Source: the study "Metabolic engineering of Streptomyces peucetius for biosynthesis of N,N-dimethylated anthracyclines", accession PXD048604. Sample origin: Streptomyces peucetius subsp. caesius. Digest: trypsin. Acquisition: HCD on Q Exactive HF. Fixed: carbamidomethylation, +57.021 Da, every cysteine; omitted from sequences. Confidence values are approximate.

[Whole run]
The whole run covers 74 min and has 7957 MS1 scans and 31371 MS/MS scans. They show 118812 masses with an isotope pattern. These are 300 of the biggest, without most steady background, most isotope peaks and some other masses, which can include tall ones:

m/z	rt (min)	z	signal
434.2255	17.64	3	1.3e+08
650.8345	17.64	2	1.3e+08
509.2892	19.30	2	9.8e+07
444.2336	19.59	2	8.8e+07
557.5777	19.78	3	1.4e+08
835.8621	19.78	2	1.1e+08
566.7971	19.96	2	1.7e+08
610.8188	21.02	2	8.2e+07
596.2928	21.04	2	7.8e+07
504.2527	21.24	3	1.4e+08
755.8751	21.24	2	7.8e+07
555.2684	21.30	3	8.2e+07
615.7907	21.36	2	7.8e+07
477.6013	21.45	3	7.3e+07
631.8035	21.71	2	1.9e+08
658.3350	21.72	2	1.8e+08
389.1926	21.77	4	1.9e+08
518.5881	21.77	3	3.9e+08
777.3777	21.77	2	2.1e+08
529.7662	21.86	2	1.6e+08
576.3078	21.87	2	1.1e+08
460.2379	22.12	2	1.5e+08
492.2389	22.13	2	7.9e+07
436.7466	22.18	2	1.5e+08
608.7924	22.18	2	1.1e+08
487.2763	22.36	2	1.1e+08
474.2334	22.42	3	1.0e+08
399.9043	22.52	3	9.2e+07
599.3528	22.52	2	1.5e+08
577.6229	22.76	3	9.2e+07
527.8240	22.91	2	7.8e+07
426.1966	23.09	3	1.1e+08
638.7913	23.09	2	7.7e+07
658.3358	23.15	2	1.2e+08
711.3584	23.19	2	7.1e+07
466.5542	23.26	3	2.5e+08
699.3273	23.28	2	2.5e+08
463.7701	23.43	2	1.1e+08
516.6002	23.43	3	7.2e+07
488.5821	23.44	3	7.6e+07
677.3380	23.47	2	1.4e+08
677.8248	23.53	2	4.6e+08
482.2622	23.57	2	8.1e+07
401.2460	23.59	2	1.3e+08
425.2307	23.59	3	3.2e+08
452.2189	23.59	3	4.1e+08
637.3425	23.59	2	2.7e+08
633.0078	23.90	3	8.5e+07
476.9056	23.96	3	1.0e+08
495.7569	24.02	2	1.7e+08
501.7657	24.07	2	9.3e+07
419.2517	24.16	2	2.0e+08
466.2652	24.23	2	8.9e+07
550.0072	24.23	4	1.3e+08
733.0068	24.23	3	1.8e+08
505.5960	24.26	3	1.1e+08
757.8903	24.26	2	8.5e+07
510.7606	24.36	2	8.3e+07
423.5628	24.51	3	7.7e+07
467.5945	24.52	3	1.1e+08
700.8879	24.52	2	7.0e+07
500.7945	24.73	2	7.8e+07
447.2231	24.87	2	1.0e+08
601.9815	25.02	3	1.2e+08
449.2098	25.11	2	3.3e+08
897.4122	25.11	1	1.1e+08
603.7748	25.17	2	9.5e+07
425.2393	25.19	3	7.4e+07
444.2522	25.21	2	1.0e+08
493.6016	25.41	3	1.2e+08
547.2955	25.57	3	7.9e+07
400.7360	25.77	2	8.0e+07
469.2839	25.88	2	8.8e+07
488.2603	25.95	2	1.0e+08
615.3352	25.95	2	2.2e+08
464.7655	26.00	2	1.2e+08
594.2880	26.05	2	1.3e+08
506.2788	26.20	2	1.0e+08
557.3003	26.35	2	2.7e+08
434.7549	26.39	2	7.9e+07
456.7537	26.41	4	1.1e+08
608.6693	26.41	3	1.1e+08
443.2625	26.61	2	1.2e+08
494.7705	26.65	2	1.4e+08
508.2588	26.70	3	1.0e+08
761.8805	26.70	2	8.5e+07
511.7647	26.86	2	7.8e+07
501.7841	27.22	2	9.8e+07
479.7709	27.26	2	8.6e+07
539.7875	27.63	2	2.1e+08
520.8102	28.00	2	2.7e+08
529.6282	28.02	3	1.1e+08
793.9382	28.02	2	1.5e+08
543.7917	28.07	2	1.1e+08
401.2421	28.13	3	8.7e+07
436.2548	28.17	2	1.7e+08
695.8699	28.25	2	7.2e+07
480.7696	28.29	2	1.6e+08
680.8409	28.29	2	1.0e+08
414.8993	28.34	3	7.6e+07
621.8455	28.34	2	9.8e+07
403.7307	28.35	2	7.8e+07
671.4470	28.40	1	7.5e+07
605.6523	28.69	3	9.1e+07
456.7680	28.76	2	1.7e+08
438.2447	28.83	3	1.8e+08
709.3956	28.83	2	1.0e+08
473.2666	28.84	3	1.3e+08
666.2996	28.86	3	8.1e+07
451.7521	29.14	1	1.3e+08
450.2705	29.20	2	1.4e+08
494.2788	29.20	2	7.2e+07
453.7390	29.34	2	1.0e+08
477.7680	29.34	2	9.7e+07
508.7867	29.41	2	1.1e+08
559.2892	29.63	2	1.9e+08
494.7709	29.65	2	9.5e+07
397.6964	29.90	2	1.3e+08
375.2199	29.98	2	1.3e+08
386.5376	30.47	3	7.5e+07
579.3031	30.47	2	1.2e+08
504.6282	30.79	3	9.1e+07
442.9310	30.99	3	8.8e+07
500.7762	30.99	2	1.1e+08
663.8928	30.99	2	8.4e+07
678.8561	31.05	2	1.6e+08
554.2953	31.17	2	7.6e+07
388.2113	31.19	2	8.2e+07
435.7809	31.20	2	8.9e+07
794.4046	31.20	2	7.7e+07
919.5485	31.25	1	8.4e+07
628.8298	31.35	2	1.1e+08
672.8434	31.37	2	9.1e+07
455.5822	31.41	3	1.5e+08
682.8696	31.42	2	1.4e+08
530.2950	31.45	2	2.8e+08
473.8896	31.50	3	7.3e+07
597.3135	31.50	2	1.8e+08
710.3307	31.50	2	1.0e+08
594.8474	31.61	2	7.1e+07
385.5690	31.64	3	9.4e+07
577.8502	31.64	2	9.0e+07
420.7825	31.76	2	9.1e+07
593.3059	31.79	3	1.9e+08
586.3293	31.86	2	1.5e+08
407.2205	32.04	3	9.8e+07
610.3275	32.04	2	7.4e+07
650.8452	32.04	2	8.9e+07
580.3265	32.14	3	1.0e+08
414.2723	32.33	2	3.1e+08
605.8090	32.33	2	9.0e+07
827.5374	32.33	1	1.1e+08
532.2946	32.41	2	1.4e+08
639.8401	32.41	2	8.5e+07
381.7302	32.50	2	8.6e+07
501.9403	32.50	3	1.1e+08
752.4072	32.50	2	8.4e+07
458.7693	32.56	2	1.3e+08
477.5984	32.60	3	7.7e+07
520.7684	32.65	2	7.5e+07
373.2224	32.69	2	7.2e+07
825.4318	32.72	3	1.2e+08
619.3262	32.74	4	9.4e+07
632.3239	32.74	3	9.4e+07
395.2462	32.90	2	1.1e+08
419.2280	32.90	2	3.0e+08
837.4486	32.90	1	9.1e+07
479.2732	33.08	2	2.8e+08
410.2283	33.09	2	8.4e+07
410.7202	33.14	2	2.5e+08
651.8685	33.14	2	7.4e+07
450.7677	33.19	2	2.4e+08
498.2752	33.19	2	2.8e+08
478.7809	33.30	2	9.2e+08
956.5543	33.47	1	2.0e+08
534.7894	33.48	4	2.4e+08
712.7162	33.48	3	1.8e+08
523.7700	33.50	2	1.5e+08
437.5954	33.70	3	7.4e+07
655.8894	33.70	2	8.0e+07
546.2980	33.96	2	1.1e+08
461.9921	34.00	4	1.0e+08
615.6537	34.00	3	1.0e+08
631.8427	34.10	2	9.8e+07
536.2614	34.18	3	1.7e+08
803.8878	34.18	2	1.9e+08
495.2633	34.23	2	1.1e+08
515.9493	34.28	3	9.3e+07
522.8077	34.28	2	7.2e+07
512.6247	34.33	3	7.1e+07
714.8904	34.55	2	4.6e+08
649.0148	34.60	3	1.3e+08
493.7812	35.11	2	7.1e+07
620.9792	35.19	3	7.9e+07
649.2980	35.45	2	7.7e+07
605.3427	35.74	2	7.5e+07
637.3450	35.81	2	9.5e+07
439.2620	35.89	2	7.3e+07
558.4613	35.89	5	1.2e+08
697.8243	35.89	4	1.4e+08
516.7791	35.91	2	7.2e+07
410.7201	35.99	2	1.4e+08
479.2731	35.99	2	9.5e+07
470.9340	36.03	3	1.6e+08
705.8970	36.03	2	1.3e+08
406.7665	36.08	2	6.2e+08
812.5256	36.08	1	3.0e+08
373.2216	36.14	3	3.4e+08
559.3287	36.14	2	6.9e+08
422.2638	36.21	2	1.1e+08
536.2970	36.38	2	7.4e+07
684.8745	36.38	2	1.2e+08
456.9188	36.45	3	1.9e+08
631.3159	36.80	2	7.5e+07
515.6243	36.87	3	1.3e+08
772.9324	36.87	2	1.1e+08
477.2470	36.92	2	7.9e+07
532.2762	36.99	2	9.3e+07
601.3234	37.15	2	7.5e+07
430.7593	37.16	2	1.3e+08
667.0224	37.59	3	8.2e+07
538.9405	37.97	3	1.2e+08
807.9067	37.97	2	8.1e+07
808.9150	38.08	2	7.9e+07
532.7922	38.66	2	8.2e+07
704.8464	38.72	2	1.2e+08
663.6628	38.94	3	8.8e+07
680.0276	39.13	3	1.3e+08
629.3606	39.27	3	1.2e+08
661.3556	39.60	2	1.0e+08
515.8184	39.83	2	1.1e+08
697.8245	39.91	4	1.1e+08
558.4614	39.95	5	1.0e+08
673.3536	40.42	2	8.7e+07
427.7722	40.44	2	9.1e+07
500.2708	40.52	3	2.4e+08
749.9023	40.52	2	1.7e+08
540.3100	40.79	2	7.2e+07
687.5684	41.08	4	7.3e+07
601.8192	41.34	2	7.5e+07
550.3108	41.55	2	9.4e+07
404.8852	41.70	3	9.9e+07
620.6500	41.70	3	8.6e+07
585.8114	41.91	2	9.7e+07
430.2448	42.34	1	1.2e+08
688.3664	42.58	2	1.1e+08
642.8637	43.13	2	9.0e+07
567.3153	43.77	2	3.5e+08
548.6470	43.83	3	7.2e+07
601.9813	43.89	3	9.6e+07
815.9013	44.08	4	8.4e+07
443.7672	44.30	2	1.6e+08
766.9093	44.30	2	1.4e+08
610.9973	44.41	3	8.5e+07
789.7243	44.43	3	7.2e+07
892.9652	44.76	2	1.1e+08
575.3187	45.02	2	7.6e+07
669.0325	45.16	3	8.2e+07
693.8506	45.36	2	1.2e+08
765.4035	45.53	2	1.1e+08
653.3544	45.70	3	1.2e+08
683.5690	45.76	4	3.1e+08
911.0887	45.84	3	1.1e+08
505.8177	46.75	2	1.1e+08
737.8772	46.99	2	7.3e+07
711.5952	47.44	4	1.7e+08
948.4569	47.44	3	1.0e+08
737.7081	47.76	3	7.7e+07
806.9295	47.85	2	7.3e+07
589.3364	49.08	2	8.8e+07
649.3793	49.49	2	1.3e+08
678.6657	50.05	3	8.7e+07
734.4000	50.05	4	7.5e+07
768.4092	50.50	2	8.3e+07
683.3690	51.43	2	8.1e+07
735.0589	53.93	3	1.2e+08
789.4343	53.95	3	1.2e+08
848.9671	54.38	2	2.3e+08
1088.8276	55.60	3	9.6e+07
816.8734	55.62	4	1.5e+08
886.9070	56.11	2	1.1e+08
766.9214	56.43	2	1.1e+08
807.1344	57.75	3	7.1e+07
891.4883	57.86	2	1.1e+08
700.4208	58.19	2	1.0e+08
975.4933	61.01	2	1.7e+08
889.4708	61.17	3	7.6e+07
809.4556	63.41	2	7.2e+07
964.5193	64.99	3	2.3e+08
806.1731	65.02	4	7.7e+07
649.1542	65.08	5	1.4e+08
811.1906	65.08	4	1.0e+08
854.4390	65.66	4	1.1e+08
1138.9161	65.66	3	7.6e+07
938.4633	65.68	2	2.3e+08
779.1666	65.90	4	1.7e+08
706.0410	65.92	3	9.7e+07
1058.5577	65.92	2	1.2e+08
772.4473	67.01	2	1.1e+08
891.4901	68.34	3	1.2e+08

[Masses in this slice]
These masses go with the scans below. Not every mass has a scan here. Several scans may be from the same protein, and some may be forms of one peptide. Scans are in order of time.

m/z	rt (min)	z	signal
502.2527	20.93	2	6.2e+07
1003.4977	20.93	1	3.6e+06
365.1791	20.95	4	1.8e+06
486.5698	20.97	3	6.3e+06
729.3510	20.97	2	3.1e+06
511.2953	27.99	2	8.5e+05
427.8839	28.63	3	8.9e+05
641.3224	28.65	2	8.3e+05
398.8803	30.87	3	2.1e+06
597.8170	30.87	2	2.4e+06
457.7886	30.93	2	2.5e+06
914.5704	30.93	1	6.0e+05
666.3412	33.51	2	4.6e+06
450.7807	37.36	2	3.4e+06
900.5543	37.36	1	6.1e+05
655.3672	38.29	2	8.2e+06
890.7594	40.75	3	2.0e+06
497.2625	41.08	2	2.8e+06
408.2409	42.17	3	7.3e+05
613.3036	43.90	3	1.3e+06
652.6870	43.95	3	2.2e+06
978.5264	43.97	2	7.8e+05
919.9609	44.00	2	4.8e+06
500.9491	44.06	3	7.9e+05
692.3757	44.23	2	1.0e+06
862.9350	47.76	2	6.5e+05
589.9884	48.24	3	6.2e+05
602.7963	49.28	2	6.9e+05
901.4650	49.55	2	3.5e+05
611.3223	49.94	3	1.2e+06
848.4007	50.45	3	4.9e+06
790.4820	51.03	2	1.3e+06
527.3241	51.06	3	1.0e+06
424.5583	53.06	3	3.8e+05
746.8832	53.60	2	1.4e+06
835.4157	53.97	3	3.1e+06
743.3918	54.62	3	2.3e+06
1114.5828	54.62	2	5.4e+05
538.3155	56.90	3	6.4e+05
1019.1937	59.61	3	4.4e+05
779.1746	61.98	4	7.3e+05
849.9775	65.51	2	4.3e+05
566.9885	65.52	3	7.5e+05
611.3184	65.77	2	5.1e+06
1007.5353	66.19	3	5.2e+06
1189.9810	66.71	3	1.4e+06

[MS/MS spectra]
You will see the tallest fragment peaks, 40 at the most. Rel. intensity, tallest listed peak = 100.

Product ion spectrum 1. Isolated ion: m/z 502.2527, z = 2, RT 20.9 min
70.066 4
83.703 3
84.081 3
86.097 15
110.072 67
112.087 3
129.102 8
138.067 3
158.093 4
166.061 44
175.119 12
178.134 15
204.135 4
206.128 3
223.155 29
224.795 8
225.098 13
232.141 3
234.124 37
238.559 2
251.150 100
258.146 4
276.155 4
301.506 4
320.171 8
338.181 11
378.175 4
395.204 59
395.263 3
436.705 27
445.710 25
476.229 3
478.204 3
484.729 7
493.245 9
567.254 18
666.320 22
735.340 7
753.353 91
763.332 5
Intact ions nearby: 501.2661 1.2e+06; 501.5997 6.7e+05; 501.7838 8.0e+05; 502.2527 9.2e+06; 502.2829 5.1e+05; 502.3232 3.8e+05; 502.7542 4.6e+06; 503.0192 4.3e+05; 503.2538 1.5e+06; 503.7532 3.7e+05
Assigned peaks: y1 (175.119), y2 (232.141), y3 (395.204), y5 (567.254), y6 (666.320), y7 (753.353), y8 2+ (445.710), b2 (251.150), b3 (338.181), y1-NH3 (158.093), y3-NH3 (378.175), y7-H2O (735.340), y8-H2O 2+ (436.705), b3-H2O (320.171), a2 (223.155), precursor-H2O 2+ (493.245), internal-HS (225.098), imm. L/I (86.097), imm. H (110.072), imm. R-NH3 (112.087)
Shortlist:
1) LHSVGDYGR | 99%

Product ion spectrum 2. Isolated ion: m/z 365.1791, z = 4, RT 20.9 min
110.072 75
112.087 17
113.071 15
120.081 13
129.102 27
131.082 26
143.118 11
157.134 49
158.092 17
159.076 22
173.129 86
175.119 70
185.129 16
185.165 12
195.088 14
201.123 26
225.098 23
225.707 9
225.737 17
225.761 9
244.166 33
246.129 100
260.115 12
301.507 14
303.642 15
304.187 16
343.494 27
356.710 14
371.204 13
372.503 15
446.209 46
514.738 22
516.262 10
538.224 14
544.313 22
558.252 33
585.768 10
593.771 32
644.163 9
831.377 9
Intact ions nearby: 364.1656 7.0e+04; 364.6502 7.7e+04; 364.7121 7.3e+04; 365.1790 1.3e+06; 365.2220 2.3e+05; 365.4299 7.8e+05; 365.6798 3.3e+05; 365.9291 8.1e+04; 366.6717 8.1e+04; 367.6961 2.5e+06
Assigned peaks: y1 (175.119), y3 2+ (246.129), y4 2+ (303.642), y7 2+ (446.209), y8 2+ (514.738), y8 3+ (343.494), y9 2+ (558.252), y9 3+ (372.503), y10 2+ (593.771), b2 (159.076), y1-NH3 (158.092), a2 (131.082), a3 (244.166), internal-LA-CO (157.134), internal-SL-CO (173.129), internal-LA (185.129), internal-HG (195.088), internal-SL (201.123), internal-SH (225.098), imm. H (110.072), imm. R-NH3 (112.087)
Shortlist:
1) ASLASHGLDDCRR | 99%
From: Phosphoenolpyruvate-protein phosphotransferase (ptsP, A0ABY6I060)

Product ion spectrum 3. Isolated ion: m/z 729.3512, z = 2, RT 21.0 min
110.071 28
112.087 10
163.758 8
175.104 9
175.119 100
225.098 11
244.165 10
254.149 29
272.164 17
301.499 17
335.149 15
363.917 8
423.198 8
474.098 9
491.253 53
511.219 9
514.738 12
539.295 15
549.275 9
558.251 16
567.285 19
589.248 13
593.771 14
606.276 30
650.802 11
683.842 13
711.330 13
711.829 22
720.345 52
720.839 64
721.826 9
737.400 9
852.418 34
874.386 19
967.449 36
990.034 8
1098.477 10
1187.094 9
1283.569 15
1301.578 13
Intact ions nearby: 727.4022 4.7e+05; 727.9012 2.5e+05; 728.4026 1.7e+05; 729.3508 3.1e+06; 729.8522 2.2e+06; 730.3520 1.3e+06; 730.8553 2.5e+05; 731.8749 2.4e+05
The same neutral mass as scan 2, in a different charge state and at about the same time. Recurring here: scan 2's y1, y8 2+, y9 2+ and y10 2+.
Assigned peaks: y1 (175.119), y3 (491.253), y4 (606.276), y8 2+ (514.738), y9 2+ (558.251), y10 2+ (593.771), b3 (272.164), b6 (567.285), b8 (737.400), b9 (852.418), b10 (967.449), b12 (1283.569), y4-NH3 (589.248), y7-NH3 (874.386), y9-NH3 (1098.477), b3-H2O (254.149), b6-H2O (549.275), a3 (244.165), a6 (539.295), precursor-H2O 2+ (720.345), precursor-NH3 2+ (720.839), internal-SH (225.098), internal-HGLD (423.198), imm. H (110.071), imm. R-NH3 (112.087)
Shortlist:
1) ASLASHGLDDCRR | 99%
From: Phosphoenolpyruvate-protein phosphotransferase (ptsP, A0ABY6I060)

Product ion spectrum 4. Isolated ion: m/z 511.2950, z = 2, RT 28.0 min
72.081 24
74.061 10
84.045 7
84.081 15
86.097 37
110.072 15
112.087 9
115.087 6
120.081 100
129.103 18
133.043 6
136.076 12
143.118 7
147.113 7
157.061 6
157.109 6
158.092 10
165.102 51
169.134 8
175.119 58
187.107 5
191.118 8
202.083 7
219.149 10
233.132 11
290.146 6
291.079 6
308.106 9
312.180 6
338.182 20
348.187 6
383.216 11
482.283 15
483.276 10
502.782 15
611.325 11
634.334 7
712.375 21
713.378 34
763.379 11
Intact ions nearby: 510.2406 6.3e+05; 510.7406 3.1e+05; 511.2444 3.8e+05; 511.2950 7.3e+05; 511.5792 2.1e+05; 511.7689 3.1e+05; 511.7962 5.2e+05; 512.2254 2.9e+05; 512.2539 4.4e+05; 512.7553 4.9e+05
Assigned peaks: y1 (175.119), y1-H2O (157.109), y1-NH3 (158.092), precursor-NH3 2+ (502.782), imm. T (74.061), imm. E-H2O (84.045), imm. L/I (86.097), imm. R-NH3 (112.087), imm. Y (136.076)
Shortlist:
1) RIAEYLTR | 60%

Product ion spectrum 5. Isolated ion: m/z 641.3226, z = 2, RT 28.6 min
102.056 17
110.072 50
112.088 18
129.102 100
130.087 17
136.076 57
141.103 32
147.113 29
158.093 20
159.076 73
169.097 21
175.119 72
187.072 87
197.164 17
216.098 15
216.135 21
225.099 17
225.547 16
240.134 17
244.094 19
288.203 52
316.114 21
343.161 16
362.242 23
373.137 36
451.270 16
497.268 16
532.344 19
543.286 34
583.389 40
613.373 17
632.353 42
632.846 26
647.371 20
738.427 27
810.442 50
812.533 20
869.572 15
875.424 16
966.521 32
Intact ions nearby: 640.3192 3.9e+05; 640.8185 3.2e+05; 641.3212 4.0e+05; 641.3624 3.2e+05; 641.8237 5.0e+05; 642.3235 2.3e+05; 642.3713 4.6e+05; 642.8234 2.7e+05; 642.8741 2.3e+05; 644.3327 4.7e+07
Assigned peaks: y1 (147.113), y3 (362.242), y5 (532.344), y6 (647.371), y7 (810.442), y9 (966.521), b2 (187.072), b3 (316.114), b4 (373.137), y1-H2O (129.102), y1-NH3 (130.087), a2 (159.076), imm. E (102.056), imm. Y (136.076)
Shortlist:
1) DAEGVYDAVSKK | 99%

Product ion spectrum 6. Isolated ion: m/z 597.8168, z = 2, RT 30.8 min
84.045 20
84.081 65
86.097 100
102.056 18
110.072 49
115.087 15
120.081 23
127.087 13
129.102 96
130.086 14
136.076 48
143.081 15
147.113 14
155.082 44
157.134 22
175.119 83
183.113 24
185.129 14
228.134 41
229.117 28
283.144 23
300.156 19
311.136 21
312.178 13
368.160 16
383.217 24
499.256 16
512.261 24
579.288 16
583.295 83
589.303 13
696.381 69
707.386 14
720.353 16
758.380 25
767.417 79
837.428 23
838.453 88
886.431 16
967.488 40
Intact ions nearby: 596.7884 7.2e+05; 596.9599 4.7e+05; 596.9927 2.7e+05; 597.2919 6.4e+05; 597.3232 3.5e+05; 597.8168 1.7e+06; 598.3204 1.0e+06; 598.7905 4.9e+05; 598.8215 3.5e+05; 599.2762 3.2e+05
Assigned peaks: y1 (175.119), y2 (312.178), y3 (383.217), y4 (512.261), y5 (583.295), y6 (696.381), y7 (767.417), y8 (838.453), y9 (967.488), b3 (228.134), b6 (499.256), precursor-NH3 2+ (589.303), internal-AA-CO (115.087), internal-AA (143.081), internal-AI-CO (157.134), internal-AI (185.129), internal-VE (229.117), internal-AVE (300.156), imm. E-H2O (84.045), imm. L/I (86.097), imm. E (102.056), imm. H (110.072)
Shortlist:
1) GAVEAAIAEAHR | 99%

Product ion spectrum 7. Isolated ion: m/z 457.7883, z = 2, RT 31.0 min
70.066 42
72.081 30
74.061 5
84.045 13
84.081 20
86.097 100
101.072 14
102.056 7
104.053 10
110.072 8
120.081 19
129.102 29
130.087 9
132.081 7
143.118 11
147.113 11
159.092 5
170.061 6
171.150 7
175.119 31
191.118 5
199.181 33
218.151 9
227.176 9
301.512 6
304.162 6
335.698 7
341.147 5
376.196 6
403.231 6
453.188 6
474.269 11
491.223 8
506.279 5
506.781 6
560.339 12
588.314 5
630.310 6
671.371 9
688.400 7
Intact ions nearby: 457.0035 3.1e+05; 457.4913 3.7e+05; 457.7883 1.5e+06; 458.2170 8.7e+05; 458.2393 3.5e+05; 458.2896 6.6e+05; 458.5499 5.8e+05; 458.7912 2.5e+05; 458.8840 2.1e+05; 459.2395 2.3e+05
Assigned peaks: y1 (147.113), y2 (218.151), y6 (560.339), y7 (688.400), b2 (227.176), y1-H2O (129.102), y1-NH3 (130.087), y7-NH3 (671.371), y7-H2O 2+ (335.698), a2 (199.181), imm. T (74.061), imm. Q-NH3 (84.045), imm. K-NH3 (84.081), imm. L/I (86.097), imm. Q (101.072)
Shortlist:
1) LLQGTALAK | 98%

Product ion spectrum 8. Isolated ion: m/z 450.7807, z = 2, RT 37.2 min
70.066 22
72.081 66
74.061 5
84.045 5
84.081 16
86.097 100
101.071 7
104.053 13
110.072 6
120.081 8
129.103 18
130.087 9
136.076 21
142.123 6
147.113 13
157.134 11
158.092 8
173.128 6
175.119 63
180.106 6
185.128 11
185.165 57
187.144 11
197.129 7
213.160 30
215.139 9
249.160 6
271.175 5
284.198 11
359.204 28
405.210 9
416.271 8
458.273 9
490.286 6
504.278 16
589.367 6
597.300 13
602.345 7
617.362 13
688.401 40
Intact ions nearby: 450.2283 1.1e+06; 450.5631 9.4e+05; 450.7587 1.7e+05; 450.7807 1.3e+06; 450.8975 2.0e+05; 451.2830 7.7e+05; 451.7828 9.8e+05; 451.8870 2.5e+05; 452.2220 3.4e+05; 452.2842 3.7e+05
Assigned peaks: y1 (175.119), y3 (405.210), y4 (504.278), y5 (617.362), y6 (688.401), b2 (213.160), b3 (284.198), y1-NH3 (158.092), a2 (185.165), internal-LA-CO (157.134), internal-LA (185.128), imm. V (72.081), imm. T (74.061), imm. E-H2O (84.045), imm. L/I (86.097)
Shortlist:
1) VLALVTER | 85%
From: Phosphoenolpyruvate-protein phosphotransferase (ptsP, A0ABY6I060)

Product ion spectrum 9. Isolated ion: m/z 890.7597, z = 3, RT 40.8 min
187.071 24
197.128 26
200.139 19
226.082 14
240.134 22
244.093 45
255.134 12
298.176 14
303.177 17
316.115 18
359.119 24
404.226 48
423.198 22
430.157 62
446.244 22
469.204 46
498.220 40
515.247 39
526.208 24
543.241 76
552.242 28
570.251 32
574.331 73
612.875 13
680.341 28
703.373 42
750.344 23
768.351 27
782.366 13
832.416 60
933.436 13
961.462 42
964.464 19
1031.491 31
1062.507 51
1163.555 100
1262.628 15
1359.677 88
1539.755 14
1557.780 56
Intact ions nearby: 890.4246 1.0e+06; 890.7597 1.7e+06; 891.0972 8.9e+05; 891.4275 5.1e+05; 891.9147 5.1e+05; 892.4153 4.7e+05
Assigned peaks: y2 (303.177), y3 (404.226), y5 (574.331), y6 (703.373), y7 (832.416), y8 (961.462), y9 (1062.507), y10 (1163.555), y11 (1262.628), y12 (1359.677), y12 2+ (680.341), y14 (1557.780), b2 (187.071), b3 (316.115), b4 (430.157), b5 (543.241), b8 (782.366), y14-H2O (1539.755), a5 (515.247), internal-PV (197.128), internal-EN-H2O (226.082), internal-PAA (240.134), internal-EN (244.093), internal-TPV (298.176), internal-DEN (359.119), internal-PAAGGD (469.204)
Shortlist:
1) ADENIPAAGGDTPTPVTTEEEGLTQR at M+1 | 99%

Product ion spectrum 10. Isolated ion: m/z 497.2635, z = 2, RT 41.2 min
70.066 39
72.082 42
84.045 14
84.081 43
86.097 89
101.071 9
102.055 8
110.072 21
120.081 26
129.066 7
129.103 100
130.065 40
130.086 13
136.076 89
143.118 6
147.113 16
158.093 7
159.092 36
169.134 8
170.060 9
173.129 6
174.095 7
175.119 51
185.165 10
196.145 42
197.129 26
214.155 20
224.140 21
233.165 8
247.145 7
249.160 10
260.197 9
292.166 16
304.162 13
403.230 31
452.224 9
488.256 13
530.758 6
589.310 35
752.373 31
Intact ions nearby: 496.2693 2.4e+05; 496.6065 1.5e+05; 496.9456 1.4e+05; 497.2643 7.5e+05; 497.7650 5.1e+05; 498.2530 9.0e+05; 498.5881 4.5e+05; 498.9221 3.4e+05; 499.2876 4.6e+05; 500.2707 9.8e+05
Assigned peaks: y1 (175.119), y2 (304.162), y3 (403.230), y4 (589.310), y5 (752.373), y1-NH3 (158.093), b2-H2O (224.140), a1 (101.071), a2 (214.155), precursor-H2O 2+ (488.256), imm. V (72.082), imm. E-H2O (84.045), imm. L/I (86.097), imm. E (102.055), imm. Y (136.076), imm. W (159.092)
Shortlist:
1) QLYWVER | 99%
From: SPOR domain-containing protein (OGH68_23805, A0ABY6IB07)

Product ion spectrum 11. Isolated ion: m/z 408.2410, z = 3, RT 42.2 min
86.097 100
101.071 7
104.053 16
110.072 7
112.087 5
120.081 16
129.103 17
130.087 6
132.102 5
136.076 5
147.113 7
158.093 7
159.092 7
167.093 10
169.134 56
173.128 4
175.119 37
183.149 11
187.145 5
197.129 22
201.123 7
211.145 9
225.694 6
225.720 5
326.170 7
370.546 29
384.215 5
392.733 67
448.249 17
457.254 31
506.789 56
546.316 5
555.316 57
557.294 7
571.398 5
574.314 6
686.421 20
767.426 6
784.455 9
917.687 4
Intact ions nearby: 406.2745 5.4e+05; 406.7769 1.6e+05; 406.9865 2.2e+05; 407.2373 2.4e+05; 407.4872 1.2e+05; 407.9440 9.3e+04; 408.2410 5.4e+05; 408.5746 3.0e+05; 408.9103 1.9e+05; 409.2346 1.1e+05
Assigned peaks: y1 (175.119), y6 (784.455), y6 2+ (392.733), y7 2+ (457.254), y8 2+ (506.789), y9 2+ (555.316), y9 3+ (370.546), b2 (211.145), y1-NH3 (158.093), y4-NH3 (557.294), y6-NH3 (767.426), y6-NH3 2+ (384.215), y7-H2O 2+ (448.249), y9-H2O 2+ (546.316), a2 (183.149), internal-PV-CO (169.134), internal-PV (197.129), internal-PVE (326.170), imm. L/I (86.097), imm. R-NH3 (112.087), imm. W (159.092)
Shortlist:
1) IPVEPLWGRR | 99%
From: Acyl-CoA thioesterase II (OGH68_04575, A0ABY6I4K4)

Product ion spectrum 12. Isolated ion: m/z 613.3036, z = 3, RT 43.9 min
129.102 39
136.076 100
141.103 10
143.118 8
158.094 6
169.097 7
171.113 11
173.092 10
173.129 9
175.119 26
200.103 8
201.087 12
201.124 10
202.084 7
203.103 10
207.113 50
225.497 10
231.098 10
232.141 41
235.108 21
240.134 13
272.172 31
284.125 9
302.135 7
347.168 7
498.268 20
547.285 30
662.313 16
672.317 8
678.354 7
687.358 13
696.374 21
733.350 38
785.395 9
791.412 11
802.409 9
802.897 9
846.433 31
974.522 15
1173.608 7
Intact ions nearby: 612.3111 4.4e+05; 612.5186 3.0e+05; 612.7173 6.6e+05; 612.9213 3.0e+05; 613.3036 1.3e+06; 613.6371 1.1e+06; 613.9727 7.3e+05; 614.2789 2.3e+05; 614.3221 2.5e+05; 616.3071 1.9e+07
Assigned peaks: y1 (175.119), y2 (232.141), y3 (347.168), y5 (547.285), y6 (662.313), y7 (733.350), y8 (846.433), y9 (974.522), y13 2+ (687.358), y15 2+ (802.409), b2 (235.108), y1-NH3 (158.094), y13-H2O 2+ (678.354), a2 (207.113), internal-AT (173.092), internal-SL-CO (173.129), internal-AQ (200.103), internal-EA (201.087), internal-SL (201.124), internal-TE-CO (203.103), internal-TE (231.098), internal-ATE-H2O (284.125), internal-ATE (302.135), imm. Y (136.076)
Shortlist:
1) YATEAEAQKIADSLDGR | 99%
From: SPOR domain-containing protein (OGH68_23805, A0ABY6IB07)

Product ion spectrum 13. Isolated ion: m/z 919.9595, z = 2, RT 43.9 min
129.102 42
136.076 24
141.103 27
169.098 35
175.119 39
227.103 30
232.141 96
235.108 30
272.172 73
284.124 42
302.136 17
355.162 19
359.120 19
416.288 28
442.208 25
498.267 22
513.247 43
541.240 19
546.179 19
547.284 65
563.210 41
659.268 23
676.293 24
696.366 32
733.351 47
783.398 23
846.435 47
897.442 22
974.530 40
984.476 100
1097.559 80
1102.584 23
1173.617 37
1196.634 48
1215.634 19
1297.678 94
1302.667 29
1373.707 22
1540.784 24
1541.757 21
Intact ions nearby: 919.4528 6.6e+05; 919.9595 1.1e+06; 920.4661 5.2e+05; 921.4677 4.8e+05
Assigned peaks: y1 (175.119), y2 (232.141), y5 (547.284), y7 (733.351), y8 (846.435), y9 (974.530), y10 (1102.584), y11 (1173.617), y12 (1302.667), y13 (1373.707), b2 (235.108), internal-ATE-H2O (284.124), internal-ATE (302.136), imm. Y (136.076)
Shortlist:
1) YATEAEAQKIADSLDGR at M+1 | 90%
From: SPOR domain-containing protein (OGH68_23805, A0ABY6IB07)
Likely interfering peptide: APEGWTVISNSPTPEPR [z=2] - b2 (169.098), y2 (272.172), b4 (355.162), y4 (498.267), b5 (541.240), y6 (696.366), y7 (783.398), y8 (897.442), y9 (984.476), y10 (1097.559), y11 (1196.634), y12 (1297.678), y14 (1540.784)

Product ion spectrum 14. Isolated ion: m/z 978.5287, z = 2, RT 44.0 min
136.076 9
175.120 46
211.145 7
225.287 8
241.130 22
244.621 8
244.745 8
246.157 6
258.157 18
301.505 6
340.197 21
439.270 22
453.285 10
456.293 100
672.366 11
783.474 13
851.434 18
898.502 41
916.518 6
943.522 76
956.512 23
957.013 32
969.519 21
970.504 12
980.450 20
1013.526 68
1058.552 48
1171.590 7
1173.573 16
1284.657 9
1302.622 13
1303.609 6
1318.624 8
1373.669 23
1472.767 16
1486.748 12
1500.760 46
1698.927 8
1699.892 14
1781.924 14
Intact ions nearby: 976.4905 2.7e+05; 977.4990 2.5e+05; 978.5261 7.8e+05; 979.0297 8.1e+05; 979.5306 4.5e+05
Assigned peaks: y1 (175.120), y2 (246.157), y4 (456.293), y6 (672.366), y9 (943.522), y10 (1058.552), y11 (1173.573), y12 (1302.622), y13 (1373.669), y14 (1486.748), b2 (258.157), b7 (783.474), b8 (898.502), b9 (1013.526), b11 (1171.590), b14 (1500.760), b17 (1781.924), y4-NH3 (439.270), b2-NH3 (241.130), b3-NH3 (340.197), b4-NH3 (453.285), a14 (1472.767), precursor-H2O 2+ (969.519), internal-PL (211.145)
Shortlist:
1) TRVLLAEDDASISEPLAR | 99%
From: Response regulator transcription factor (OGH68_14000, A0ABY6I665)

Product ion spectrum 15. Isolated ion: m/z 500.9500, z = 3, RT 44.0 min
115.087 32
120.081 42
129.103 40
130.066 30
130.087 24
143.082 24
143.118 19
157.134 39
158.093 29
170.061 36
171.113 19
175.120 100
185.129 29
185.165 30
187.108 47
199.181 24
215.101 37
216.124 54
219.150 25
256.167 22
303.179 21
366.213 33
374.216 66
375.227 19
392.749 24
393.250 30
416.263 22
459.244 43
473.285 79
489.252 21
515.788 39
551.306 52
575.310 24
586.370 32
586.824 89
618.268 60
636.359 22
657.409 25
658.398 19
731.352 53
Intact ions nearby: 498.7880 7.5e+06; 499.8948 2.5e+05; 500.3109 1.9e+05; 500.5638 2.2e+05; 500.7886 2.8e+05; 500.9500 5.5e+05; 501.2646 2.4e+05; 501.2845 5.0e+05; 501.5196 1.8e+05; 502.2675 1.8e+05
Assigned peaks: y1 (175.120), y3 (303.179), y4 (374.216), y5 (473.285), y6 (586.370), y7 (657.409), b5 (489.252), y1-NH3 (158.093), a2 (219.150), imm. F (120.081)
Shortlist:
1) VFGGQVAGQALVAAGR | 90%
From: Acyl-CoA thioesterase II (OGH68_04575, A0ABY6I4K4)

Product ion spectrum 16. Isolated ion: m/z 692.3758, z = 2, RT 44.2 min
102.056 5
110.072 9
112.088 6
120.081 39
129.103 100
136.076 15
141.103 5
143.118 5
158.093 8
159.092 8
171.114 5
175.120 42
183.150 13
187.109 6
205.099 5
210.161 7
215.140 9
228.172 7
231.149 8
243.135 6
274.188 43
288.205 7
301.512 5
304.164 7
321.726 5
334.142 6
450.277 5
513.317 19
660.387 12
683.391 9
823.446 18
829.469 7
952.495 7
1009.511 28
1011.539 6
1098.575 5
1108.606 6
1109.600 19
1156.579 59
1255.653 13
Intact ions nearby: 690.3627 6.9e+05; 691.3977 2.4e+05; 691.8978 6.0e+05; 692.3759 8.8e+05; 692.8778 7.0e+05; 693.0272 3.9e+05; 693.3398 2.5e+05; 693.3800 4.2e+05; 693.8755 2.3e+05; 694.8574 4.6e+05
Assigned peaks: y1 (175.120), y2 (274.188), y5 (513.317), y6 (660.387), y7 (823.446), y8 (952.495), y9 (1009.511), y10 (1156.579), y11 (1255.653), b2 (228.172), y1-NH3 (158.093), b2-H2O (210.161), internal-AV-CO (143.118), internal-AV (171.114), internal-FG (205.099), internal-FGE (334.142), imm. E (102.056), imm. R-NH3 (112.088), imm. F (120.081), imm. Y (136.076)
Shortlist:
1) KVFGEYFPAAVR | 99%

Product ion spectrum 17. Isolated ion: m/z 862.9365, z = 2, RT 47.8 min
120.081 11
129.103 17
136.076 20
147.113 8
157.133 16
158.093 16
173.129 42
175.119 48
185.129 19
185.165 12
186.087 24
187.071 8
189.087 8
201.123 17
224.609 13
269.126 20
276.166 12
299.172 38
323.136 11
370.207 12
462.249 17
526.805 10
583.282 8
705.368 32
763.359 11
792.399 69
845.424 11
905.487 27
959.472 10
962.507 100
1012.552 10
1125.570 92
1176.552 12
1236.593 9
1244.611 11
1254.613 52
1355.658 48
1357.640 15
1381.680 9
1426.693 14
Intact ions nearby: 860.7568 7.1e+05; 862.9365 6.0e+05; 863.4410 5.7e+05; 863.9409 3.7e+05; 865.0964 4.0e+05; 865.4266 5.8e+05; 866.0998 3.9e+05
Assigned peaks: y1 (175.119), y2 (276.166), y3 (462.249), y6 (705.368), y7 (792.399), y8 (905.487), y9 (962.507), y10 (1125.570), y11 (1254.613), y12 (1355.658), y13 (1426.693), b2 (185.129), b3 (299.172), b4 (370.207), b7 (763.359), y1-NH3 (158.093), y11-H2O (1236.593), a2 (157.133), internal-LS-CO (173.129), internal-AN (186.087), internal-LS (201.123), imm. Y (136.076)
Shortlist:
1) LANATEYGLSGSVWTR | 99%
From: Aldehyde dehydrogenase family protein (OGH68_06725, A0ABY6I5C3)

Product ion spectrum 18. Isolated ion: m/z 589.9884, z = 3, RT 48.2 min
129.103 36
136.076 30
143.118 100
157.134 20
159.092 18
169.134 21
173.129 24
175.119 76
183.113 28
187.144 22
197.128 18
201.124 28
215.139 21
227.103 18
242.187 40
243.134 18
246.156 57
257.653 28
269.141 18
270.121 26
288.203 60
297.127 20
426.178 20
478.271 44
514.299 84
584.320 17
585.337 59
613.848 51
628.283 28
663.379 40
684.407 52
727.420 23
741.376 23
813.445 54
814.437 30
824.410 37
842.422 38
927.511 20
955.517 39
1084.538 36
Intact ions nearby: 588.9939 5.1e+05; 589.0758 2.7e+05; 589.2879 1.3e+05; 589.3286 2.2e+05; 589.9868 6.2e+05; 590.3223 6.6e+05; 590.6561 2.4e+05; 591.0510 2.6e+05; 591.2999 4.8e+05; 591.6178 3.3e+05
Assigned peaks: y1 (175.119), y2 (288.203), y4 (514.299), y4 2+ (257.653), y5 (585.337), y6 (684.407), y7 (813.445), b5 (628.283), b6 (741.376), b7 (842.422), b8 (955.517), b9 (1084.538), b7-H2O (824.410), a8 (927.511), precursor-NH3 3+ (584.320), internal-IT-CO (187.144), internal-IT-H2O (197.128), internal-IT (215.139), internal-PE (227.103), internal-EI (243.134)
Shortlist:
1) MNRPEITIEVAPELR | 99%

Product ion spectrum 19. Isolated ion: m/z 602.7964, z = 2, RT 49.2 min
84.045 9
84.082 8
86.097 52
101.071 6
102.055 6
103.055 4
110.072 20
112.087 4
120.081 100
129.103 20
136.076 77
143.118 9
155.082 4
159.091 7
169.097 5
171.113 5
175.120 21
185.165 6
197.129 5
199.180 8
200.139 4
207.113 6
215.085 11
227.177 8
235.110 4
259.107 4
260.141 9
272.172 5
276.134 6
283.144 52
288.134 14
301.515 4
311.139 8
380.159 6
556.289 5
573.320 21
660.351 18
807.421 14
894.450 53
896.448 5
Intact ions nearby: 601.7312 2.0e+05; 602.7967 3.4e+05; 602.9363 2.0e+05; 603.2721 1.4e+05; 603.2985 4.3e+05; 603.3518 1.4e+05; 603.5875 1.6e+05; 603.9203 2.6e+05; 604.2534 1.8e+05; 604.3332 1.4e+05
Assigned peaks: y1 (175.120), y5 (573.320), y6 (660.351), y7 (807.421), y8 (894.450), b2 (311.139), y5-NH3 (556.289), b3-H2O (380.159), a2 (283.144), internal-PA (169.097), internal-SF-CO (207.113), internal-SF (235.110), imm. R-NH3 (112.087), imm. F (120.081), imm. Y (136.076)
Shortlist:
1) FYSFSPAMVR | 99%

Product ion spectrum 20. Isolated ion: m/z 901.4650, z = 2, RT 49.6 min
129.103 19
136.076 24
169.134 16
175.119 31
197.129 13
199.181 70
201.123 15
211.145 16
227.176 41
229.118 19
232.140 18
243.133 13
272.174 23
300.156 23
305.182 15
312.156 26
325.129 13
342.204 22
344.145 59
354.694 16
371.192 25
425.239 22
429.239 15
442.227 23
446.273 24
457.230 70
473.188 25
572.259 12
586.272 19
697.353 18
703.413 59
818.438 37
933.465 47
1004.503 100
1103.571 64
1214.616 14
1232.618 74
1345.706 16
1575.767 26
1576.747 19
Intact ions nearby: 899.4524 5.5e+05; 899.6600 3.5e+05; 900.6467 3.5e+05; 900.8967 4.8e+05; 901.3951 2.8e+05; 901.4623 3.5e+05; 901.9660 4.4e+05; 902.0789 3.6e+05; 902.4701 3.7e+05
Assigned peaks: y1 (175.119), y2 (232.140), y4 (446.273), y7 (703.413), y8 (818.438), y9 (933.465), y10 (1004.503), y11 (1103.571), y12 (1232.618), y13 (1345.706), b2 (227.176), b3 (342.204), b4 (457.230), a2 (199.181), internal-TV (201.123), internal-ID (229.118), internal-IE (243.133), internal-EVA (300.156), internal-IDD (344.145), internal-DDIE (473.188)
Shortlist:
1) IIDDIEVADDGTVTLGR | 99%

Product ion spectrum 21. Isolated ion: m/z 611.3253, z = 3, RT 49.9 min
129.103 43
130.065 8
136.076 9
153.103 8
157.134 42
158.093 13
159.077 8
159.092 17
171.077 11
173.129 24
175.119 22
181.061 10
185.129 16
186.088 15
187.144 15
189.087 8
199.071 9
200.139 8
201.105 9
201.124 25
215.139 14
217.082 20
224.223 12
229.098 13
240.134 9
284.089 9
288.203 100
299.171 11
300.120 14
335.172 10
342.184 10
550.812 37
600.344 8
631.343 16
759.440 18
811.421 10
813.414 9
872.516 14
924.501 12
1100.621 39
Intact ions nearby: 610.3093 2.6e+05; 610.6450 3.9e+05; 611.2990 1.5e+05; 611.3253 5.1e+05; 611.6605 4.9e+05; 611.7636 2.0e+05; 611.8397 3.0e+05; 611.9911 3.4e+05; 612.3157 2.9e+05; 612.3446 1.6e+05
Assigned peaks: y1 (175.119), y2 (288.203), y5 (631.343), y6 (759.440), y7 (872.516), y9 (1100.621), y9 2+ (550.812), y10 2+ (600.344), b2 (217.082), y1-NH3 (158.093), b2-H2O (199.071), b3-H2O (300.120), a2 (189.087), internal-TV-CO (173.129), internal-TV (201.124), internal-PML (342.184)
Shortlist:
1) ESTVTDVPMLKVEDLR | 99%

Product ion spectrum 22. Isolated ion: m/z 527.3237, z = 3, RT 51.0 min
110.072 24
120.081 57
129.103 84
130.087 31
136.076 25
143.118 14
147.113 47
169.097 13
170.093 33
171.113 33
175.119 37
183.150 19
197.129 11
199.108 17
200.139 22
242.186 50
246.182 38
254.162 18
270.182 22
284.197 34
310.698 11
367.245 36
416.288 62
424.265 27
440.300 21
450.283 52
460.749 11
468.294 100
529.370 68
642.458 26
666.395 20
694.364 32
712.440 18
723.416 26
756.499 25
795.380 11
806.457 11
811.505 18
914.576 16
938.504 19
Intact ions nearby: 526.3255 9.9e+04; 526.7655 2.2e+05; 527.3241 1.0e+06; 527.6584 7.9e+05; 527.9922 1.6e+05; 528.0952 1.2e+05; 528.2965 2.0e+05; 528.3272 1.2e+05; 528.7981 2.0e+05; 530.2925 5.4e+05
Assigned peaks: y1 (147.113), y2 (246.182), y4 (416.288), y5 (529.370), y6 (642.458), y7 (756.499), y9 (914.576), b2 (254.162), b3 (367.245), b4 (468.294), b6 (666.395), b7 (723.416), b9 (938.504), y1-H2O (129.103), y1-NH3 (130.087), b3-H2O 2+ (175.119), b4-H2O (450.283), b8-H2O (806.457), b9-H2O 2+ (460.749), a4 (440.300), internal-LG-CO (143.118), internal-LG (171.113), internal-TP (199.108), internal-GLV (270.182), internal-LLG (284.197)
Shortlist:
1) RPLTPTGTNLLGLVK | 99%

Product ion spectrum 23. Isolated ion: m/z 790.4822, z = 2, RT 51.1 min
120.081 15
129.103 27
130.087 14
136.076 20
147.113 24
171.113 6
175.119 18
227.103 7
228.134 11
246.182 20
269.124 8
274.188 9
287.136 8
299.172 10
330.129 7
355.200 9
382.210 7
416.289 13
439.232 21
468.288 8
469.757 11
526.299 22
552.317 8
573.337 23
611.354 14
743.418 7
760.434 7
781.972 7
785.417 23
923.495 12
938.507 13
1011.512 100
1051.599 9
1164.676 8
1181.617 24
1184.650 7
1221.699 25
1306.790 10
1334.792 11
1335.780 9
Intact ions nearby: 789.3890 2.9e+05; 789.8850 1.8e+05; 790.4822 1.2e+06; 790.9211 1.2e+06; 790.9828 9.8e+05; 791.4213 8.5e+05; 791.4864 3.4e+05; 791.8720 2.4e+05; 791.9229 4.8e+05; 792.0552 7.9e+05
Same neutral mass as scan 22, in a different charge state and at about the same time. The peaks in common include scan 22's b4, b9, y1, y2 and y4.
Assigned peaks: y1 (147.113), y2 (246.182), y4 (416.289), b4 (468.288), b9 (938.507), b9 2+ (469.757), b10 (1051.599), b10 2+ (526.299), b11 (1164.676), b12 (1221.699), b12 2+ (611.354), b13 (1334.792), y1-H2O (129.103), y1-NH3 (130.087), a13 (1306.790), precursor-NH3 2+ (781.972)
Shortlist:
1) RPLTPTGTNLLGLVK | 99%
Likely interfering peptide: SAAGLGLPEPDLGEVR [z=2] - y1 (175.119), y2 (274.188), b4 (287.136), y5 (573.337), y7 (785.417), y9 (1011.512), y11 (1181.617)

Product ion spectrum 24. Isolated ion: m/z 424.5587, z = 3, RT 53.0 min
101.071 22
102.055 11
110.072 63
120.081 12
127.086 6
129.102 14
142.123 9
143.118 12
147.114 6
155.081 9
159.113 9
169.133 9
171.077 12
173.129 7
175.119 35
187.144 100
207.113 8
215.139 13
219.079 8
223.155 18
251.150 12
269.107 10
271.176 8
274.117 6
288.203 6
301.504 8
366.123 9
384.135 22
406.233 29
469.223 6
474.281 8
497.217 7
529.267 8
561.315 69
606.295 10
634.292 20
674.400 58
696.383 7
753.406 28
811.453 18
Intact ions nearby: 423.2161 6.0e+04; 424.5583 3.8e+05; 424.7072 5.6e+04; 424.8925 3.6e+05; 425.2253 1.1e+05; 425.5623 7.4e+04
Assigned peaks: y1 (175.119), y2 (288.203), y3 (474.281), y4 (561.315), y5 (674.400), y6 (811.453), y6 2+ (406.233), y8 2+ (529.267), b2 (215.139), y2-NH3 (271.176), a2 (187.144), internal-HI-CO (223.155), internal-HI (251.150), internal-MH (269.107), internal-SW (274.117), internal-DMH (384.135), internal-MHIS (469.223), internal-LDMH (497.217), imm. H (110.072)
Shortlist:
1) TLDMHISWLR | 99%
From: Response regulator transcription factor (OGH68_14000, A0ABY6I665)

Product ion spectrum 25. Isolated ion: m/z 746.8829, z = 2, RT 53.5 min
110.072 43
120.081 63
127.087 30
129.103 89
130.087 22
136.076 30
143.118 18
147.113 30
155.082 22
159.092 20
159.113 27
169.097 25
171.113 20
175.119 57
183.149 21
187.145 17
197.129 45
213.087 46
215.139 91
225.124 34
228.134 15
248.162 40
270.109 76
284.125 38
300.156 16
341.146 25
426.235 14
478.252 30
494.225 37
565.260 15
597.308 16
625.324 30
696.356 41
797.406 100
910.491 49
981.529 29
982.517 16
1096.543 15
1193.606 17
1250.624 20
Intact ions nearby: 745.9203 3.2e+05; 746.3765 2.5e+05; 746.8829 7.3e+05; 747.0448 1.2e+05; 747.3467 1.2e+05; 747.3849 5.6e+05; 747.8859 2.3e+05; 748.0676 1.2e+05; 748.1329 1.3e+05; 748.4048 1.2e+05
Assigned peaks: y1 (147.113), y2 (248.162), y4 (478.252), y5 (625.324), y8 (910.491), y9 (981.529), y11 (1193.606), y11 2+ (597.308), y12 (1250.624), b3 (300.156), b7 (696.356), b8 (797.406), y1-H2O (129.103), y1-NH3 (130.087), b2-H2O (225.124), b5-H2O (494.225), b6-H2O (565.260), a2 (215.139), internal-GP-CO (127.087), internal-LG-CO (143.118), internal-GP (155.082), internal-LG (171.113), internal-PD (213.087), internal-GPD (270.109), internal-PDA (284.125), internal-GPDA (341.146), imm. F (120.081)
Shortlist:
1) ELGPDALTAFTETK | 99%
From: Aldehyde dehydrogenase family protein (OGH68_06725, A0ABY6I5C3)

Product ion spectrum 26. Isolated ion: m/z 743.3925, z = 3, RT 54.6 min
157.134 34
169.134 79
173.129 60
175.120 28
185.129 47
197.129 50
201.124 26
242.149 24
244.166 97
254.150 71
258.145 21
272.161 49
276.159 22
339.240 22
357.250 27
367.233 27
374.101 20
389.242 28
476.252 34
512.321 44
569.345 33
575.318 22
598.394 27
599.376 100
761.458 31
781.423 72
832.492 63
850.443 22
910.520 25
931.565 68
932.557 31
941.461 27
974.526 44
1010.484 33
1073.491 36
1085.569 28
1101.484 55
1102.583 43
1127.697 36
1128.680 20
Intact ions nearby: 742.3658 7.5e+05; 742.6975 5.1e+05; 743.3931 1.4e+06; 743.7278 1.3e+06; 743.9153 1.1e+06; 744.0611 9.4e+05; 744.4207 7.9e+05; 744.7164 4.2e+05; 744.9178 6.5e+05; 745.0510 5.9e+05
Assigned peaks: y2 (244.166), y3 (357.250), y6 (598.394), y7 (761.458), y8 (832.492), y9 (931.565), y11 (1127.697), b4 (512.321), b5 (569.345), b7 (781.423), b8 (941.461), b9 (1101.484), y3-H2O (339.240), a9 (1073.491), internal-GAL (242.149), internal-PVVA (367.233)
Shortlist:
1) LREIGPDCCPVVAYGALLPK | 99%

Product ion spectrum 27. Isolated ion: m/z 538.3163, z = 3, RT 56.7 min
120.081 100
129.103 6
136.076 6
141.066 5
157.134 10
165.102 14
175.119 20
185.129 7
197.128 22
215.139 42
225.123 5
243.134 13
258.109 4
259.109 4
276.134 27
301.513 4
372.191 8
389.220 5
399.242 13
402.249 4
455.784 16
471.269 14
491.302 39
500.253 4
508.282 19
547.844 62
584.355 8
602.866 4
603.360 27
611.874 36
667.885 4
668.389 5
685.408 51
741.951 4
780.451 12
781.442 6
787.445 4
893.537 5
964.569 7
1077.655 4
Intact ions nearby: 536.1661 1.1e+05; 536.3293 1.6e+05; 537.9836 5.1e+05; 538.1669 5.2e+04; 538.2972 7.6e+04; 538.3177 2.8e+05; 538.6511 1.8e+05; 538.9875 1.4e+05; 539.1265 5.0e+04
Assigned peaks: y1 (175.119), y4 (471.269), y5 (584.355), y7 2+ (399.242), y8 2+ (455.784), y9 2+ (491.302), y10 2+ (547.844), y11 2+ (611.874), y12 2+ (685.408), y13 2+ (741.951), b2 (243.134), y7-NH3 (780.451), y8-NH3 (893.537), y9-NH3 (964.569), y10-NH3 (1077.655), y11-NH3 2+ (603.360), b2-H2O (225.123), b3-H2O (372.191), b4-H2O (500.253), a2 (215.139), internal-LA-CO (157.134), internal-LA (185.129), internal-FQ (276.134), internal-LFQ (389.220), imm. F (120.081)
Shortlist:
1) ELFQLALGRLPQAR at M+1 | 99%

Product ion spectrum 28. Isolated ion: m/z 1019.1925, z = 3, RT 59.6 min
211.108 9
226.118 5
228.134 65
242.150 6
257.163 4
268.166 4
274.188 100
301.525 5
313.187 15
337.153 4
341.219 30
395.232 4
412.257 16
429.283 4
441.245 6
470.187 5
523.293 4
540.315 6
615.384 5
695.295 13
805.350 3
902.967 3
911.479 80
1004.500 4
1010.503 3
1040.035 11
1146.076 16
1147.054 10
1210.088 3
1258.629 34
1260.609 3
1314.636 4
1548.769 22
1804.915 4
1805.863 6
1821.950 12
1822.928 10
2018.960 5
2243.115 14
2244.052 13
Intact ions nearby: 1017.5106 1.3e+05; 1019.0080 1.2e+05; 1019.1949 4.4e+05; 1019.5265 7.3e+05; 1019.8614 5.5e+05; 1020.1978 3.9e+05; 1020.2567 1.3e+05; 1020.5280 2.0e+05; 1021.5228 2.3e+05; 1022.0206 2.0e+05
Assigned peaks: y2 (274.188), y5 (615.384), y15 (1821.950), y15 2+ (911.479), y18 2+ (1040.035), y20 2+ (1146.076), y22 2+ (1210.088), y23 2+ (1258.629), b2 (228.134), b3 (341.219), b4 (412.257), b5 (540.315), y2-NH3 (257.163), y15-NH3 (1804.915), y15-NH3 2+ (902.967), b2-NH3 (211.108), b4-NH3 (395.232), b5-NH3 (523.293), b14-NH3 (1314.636), internal-QP (226.118), internal-QL (242.150), internal-QLA (313.187), internal-QLAQ (441.245), internal-PDAAD (470.187)
Shortlist:
1) VQLAQPGAPDAADPETYGFVRQELLDVR | 90%

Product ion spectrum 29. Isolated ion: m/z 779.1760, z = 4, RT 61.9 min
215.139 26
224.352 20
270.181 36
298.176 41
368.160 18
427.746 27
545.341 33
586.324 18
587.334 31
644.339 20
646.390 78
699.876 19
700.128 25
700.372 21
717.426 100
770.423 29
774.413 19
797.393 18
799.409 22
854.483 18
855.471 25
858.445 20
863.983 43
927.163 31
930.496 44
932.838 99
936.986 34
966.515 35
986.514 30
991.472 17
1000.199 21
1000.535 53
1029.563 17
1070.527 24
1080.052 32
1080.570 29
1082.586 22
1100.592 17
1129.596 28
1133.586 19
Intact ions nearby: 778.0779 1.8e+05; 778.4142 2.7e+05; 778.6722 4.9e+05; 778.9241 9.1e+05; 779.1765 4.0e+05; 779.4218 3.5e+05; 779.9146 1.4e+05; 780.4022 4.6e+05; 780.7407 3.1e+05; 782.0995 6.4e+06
Assigned peaks: y5 (545.341), y6 (646.390), y7 (717.426), y8 (854.483), y8 2+ (427.746), y10 (1082.586), y15 2+ (863.983), y24 3+ (932.838), y24 4+ (699.876), y25 3+ (966.515), y26 3+ (1000.199), b2 (215.139), b18 2+ (1080.052), b19 2+ (1129.596), y15-NH3 2+ (855.471), b3-H2O (298.176), precursor-NH3 4+ (774.413), y24 4+ isotope (700.128), y26 3+ isotope (1000.535)
Shortlist:
1) LTTPYIDRNPVDLFRLDEVHATGSLLR at M+2 | 90%

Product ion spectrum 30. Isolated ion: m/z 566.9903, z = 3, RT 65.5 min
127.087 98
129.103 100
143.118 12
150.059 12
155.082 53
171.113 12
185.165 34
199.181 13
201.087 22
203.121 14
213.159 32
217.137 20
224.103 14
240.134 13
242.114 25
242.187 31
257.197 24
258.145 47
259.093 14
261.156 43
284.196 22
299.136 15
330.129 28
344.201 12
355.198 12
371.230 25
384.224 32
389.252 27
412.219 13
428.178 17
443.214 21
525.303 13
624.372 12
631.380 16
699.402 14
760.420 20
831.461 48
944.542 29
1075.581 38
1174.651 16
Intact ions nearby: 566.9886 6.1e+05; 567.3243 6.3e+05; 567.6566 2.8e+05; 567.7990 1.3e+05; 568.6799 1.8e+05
Assigned peaks: y2 (261.156), y3 (389.252), y5 (631.380), y6 (760.420), y7 (831.461), y8 (944.542), y9 (1075.581), y10 (1174.651), b2 (155.082), b3 (242.114), b4 (299.136), b5 (412.219), b6 (525.303), b7 (624.372), b3-H2O (224.103), a2 (127.087), a5 (384.224), internal-GI-CO (143.118), internal-GI (171.113), internal-IV-CO (185.165), internal-AE (201.087), internal-IV (213.159), internal-SGI-H2O (240.134), internal-LK (242.187), internal-KK (257.197), internal-SGI (258.145), internal-EE (259.093), internal-GII (284.196), internal-AEE (330.129), internal-IVM (344.201), internal-PSGI (355.198), internal-ELK (371.230), internal-LAEE (443.214)
Shortlist:
1) GPSGIIVMLAEELKKN | 99%

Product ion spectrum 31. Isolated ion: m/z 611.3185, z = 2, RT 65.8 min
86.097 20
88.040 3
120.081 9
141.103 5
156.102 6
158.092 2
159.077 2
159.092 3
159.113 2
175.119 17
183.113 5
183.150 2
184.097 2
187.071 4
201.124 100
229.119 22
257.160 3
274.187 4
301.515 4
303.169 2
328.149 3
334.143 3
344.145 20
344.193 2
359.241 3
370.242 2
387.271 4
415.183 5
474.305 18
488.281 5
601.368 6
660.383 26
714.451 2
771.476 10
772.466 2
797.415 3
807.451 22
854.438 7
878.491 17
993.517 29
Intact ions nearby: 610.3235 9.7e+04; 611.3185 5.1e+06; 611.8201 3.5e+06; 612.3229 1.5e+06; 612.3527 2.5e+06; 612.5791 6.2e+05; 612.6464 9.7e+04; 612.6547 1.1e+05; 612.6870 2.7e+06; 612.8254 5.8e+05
Assigned peaks: y1 (175.119), y2 (274.187), y3 (387.271), y4 (474.305), y5 (660.383), y6 (807.451), y7 (878.491), y8 (993.517), b2 (229.119), b3 (344.145), b4 (415.183), y1-NH3 (158.092), y2-NH3 (257.160), y3-NH3 (370.242), a1 (88.040), a2 (201.124), internal-DA-CO (159.077), internal-DA (187.071), imm. L/I (86.097), imm. F (120.081), imm. W (159.092)
Shortlist:
1) DIDAFWSLVR | 99%

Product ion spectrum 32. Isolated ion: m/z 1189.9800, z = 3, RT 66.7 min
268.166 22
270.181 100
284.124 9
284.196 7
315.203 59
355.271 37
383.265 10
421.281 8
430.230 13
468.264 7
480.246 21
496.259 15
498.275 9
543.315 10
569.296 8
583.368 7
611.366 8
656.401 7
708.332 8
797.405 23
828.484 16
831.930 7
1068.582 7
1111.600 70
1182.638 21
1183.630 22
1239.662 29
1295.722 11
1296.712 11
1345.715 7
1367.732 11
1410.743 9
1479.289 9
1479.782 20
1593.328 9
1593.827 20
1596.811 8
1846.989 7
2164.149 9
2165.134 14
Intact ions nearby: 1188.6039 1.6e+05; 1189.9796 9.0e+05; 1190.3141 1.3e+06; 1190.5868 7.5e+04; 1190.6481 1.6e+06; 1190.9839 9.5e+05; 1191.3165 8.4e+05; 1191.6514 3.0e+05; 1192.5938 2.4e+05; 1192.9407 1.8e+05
Assigned peaks: y3 (315.203), y4 (430.230), y5 (543.315), y6 (656.401), y8 (828.484), y11 (1111.600), y12 (1182.638), y13 (1295.722), y14 (1410.743), y16 (1596.811), y24 2+ (1239.662), y26 2+ (1345.715), y29 2+ (1479.289), y31 2+ (1593.328), b3 (270.181), b4 (383.265), b6 (611.366), a4 (355.271), a6 (583.368), internal-GLP (268.166), internal-PAD (284.124), internal-LGL (284.196), internal-PGLPD (480.246), internal-PMPGL (496.259), internal-PADTAL (569.296), y29 2+ isotope (1479.782), y31 2+ isotope (1593.827)
Shortlist:
1) VLGLPMPGLPDPGRPYVLVADDLAPADTALLDPAK | 90%
From: Phosphoenolpyruvate-protein phosphotransferase (ptsP, A0ABY6I060)

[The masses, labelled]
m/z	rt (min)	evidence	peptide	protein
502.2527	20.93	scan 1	LHSVGDYGR	-
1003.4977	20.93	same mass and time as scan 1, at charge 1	LHSVGDYGR	-
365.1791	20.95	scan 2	ASLASHGLDDCRR	ptsP
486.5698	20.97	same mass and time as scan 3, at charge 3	ASLASHGLDDCRR	ptsP
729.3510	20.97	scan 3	ASLASHGLDDCRR	ptsP
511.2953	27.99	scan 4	RIAEYLTR (uncertain)	-
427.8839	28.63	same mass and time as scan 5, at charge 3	DAEGVYDAVSKK	-
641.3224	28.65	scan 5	DAEGVYDAVSKK	-
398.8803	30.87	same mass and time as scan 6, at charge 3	GAVEAAIAEAHR	-
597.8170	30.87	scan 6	GAVEAAIAEAHR	-
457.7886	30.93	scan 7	LLQGTALAK	-
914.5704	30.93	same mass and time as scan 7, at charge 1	LLQGTALAK	-
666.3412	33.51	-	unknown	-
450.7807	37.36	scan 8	VLALVTER	ptsP
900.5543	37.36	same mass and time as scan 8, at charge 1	VLALVTER	ptsP
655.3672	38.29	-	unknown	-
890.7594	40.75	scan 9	ADENIPAAGGDTPTPVTTEEEGLTQR at M+1	-
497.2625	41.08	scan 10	QLYWVER	SPOR domain-containing protein (A0ABY6IB07)
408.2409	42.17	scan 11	IPVEPLWGRR	Acyl-CoA thioesterase II (A0ABY6I4K4)
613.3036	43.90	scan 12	YATEAEAQKIADSLDGR	SPOR domain-containing protein (A0ABY6IB07)
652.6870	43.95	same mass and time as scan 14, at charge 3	TRVLLAEDDASISEPLAR	Response regulator transcription factor (A0ABY6I665)
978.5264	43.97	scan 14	TRVLLAEDDASISEPLAR	Response regulator transcription factor (A0ABY6I665)
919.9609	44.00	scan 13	YATEAEAQKIADSLDGR at M+1	SPOR domain-containing protein (A0ABY6IB07)
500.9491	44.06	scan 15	VFGGQVAGQALVAAGR	Acyl-CoA thioesterase II (A0ABY6I4K4)
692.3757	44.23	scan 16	KVFGEYFPAAVR	-
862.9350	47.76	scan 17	LANATEYGLSGSVWTR	Aldehyde dehydrogenase family protein (A0ABY6I5C3)
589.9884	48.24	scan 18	MNRPEITIEVAPELR	-
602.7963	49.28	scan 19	FYSFSPAMVR	-
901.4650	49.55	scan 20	IIDDIEVADDGTVTLGR	-
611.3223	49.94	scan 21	ESTVTDVPMLKVEDLR	-
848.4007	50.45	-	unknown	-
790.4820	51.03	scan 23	RPLTPTGTNLLGLVK	-
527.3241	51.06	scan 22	RPLTPTGTNLLGLVK	-
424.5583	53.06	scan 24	TLDMHISWLR	Response regulator transcription factor (A0ABY6I665)
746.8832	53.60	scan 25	ELGPDALTAFTETK	Aldehyde dehydrogenase family protein (A0ABY6I5C3)
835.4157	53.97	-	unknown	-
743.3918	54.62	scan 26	LREIGPDCCPVVAYGALLPK	-
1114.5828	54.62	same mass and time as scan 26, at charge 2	LREIGPDCCPVVAYGALLPK	-
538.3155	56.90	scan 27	ELFQLALGRLPQAR at M+1	-
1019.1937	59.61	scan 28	VQLAQPGAPDAADPETYGFVRQELLDVR	-
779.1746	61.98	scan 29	LTTPYIDRNPVDLFRLDEVHATGSLLR at M+2	-
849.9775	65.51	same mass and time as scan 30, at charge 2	GPSGIIVMLAEELKKN	-
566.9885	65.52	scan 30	GPSGIIVMLAEELKKN	-
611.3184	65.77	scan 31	DIDAFWSLVR	-
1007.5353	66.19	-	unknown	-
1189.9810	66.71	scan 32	VLGLPMPGLPDPGRPYVLVADDLAPADTALLDPAK	ptsP

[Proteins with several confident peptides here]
- Scans 2, 3, 8 and 32: 3 peptides of Phosphoenolpyruvate-protein phosphotransferase (ptsP, A0ABY6I060). These scans cover residues 155-197 and 534-546 of its 569 residues.
- Scans 10, 12 and 13: 2 peptides of SPOR domain-containing protein (OGH68_23805, A0ABY6IB07). These scans cover residues 27-43 and 47-53 of its 59 residues.
- Scans 11 and 15: 2 peptides of Acyl-CoA thioesterase II (OGH68_04575, A0ABY6I4K4). These scans cover residues 34-49 and 216-225 of its 288 residues.
- Scans 14 and 24: 2 peptides of Response regulator transcription factor (OGH68_14000, A0ABY6I665). These scans cover residues 2-19 and 190-199 of its 225 residues.
- Scans 17 and 25: 2 peptides of Aldehyde dehydrogenase family protein (OGH68_06725, A0ABY6I5C3). These scans cover residues 377-392 and 434-447 of its 455 residues.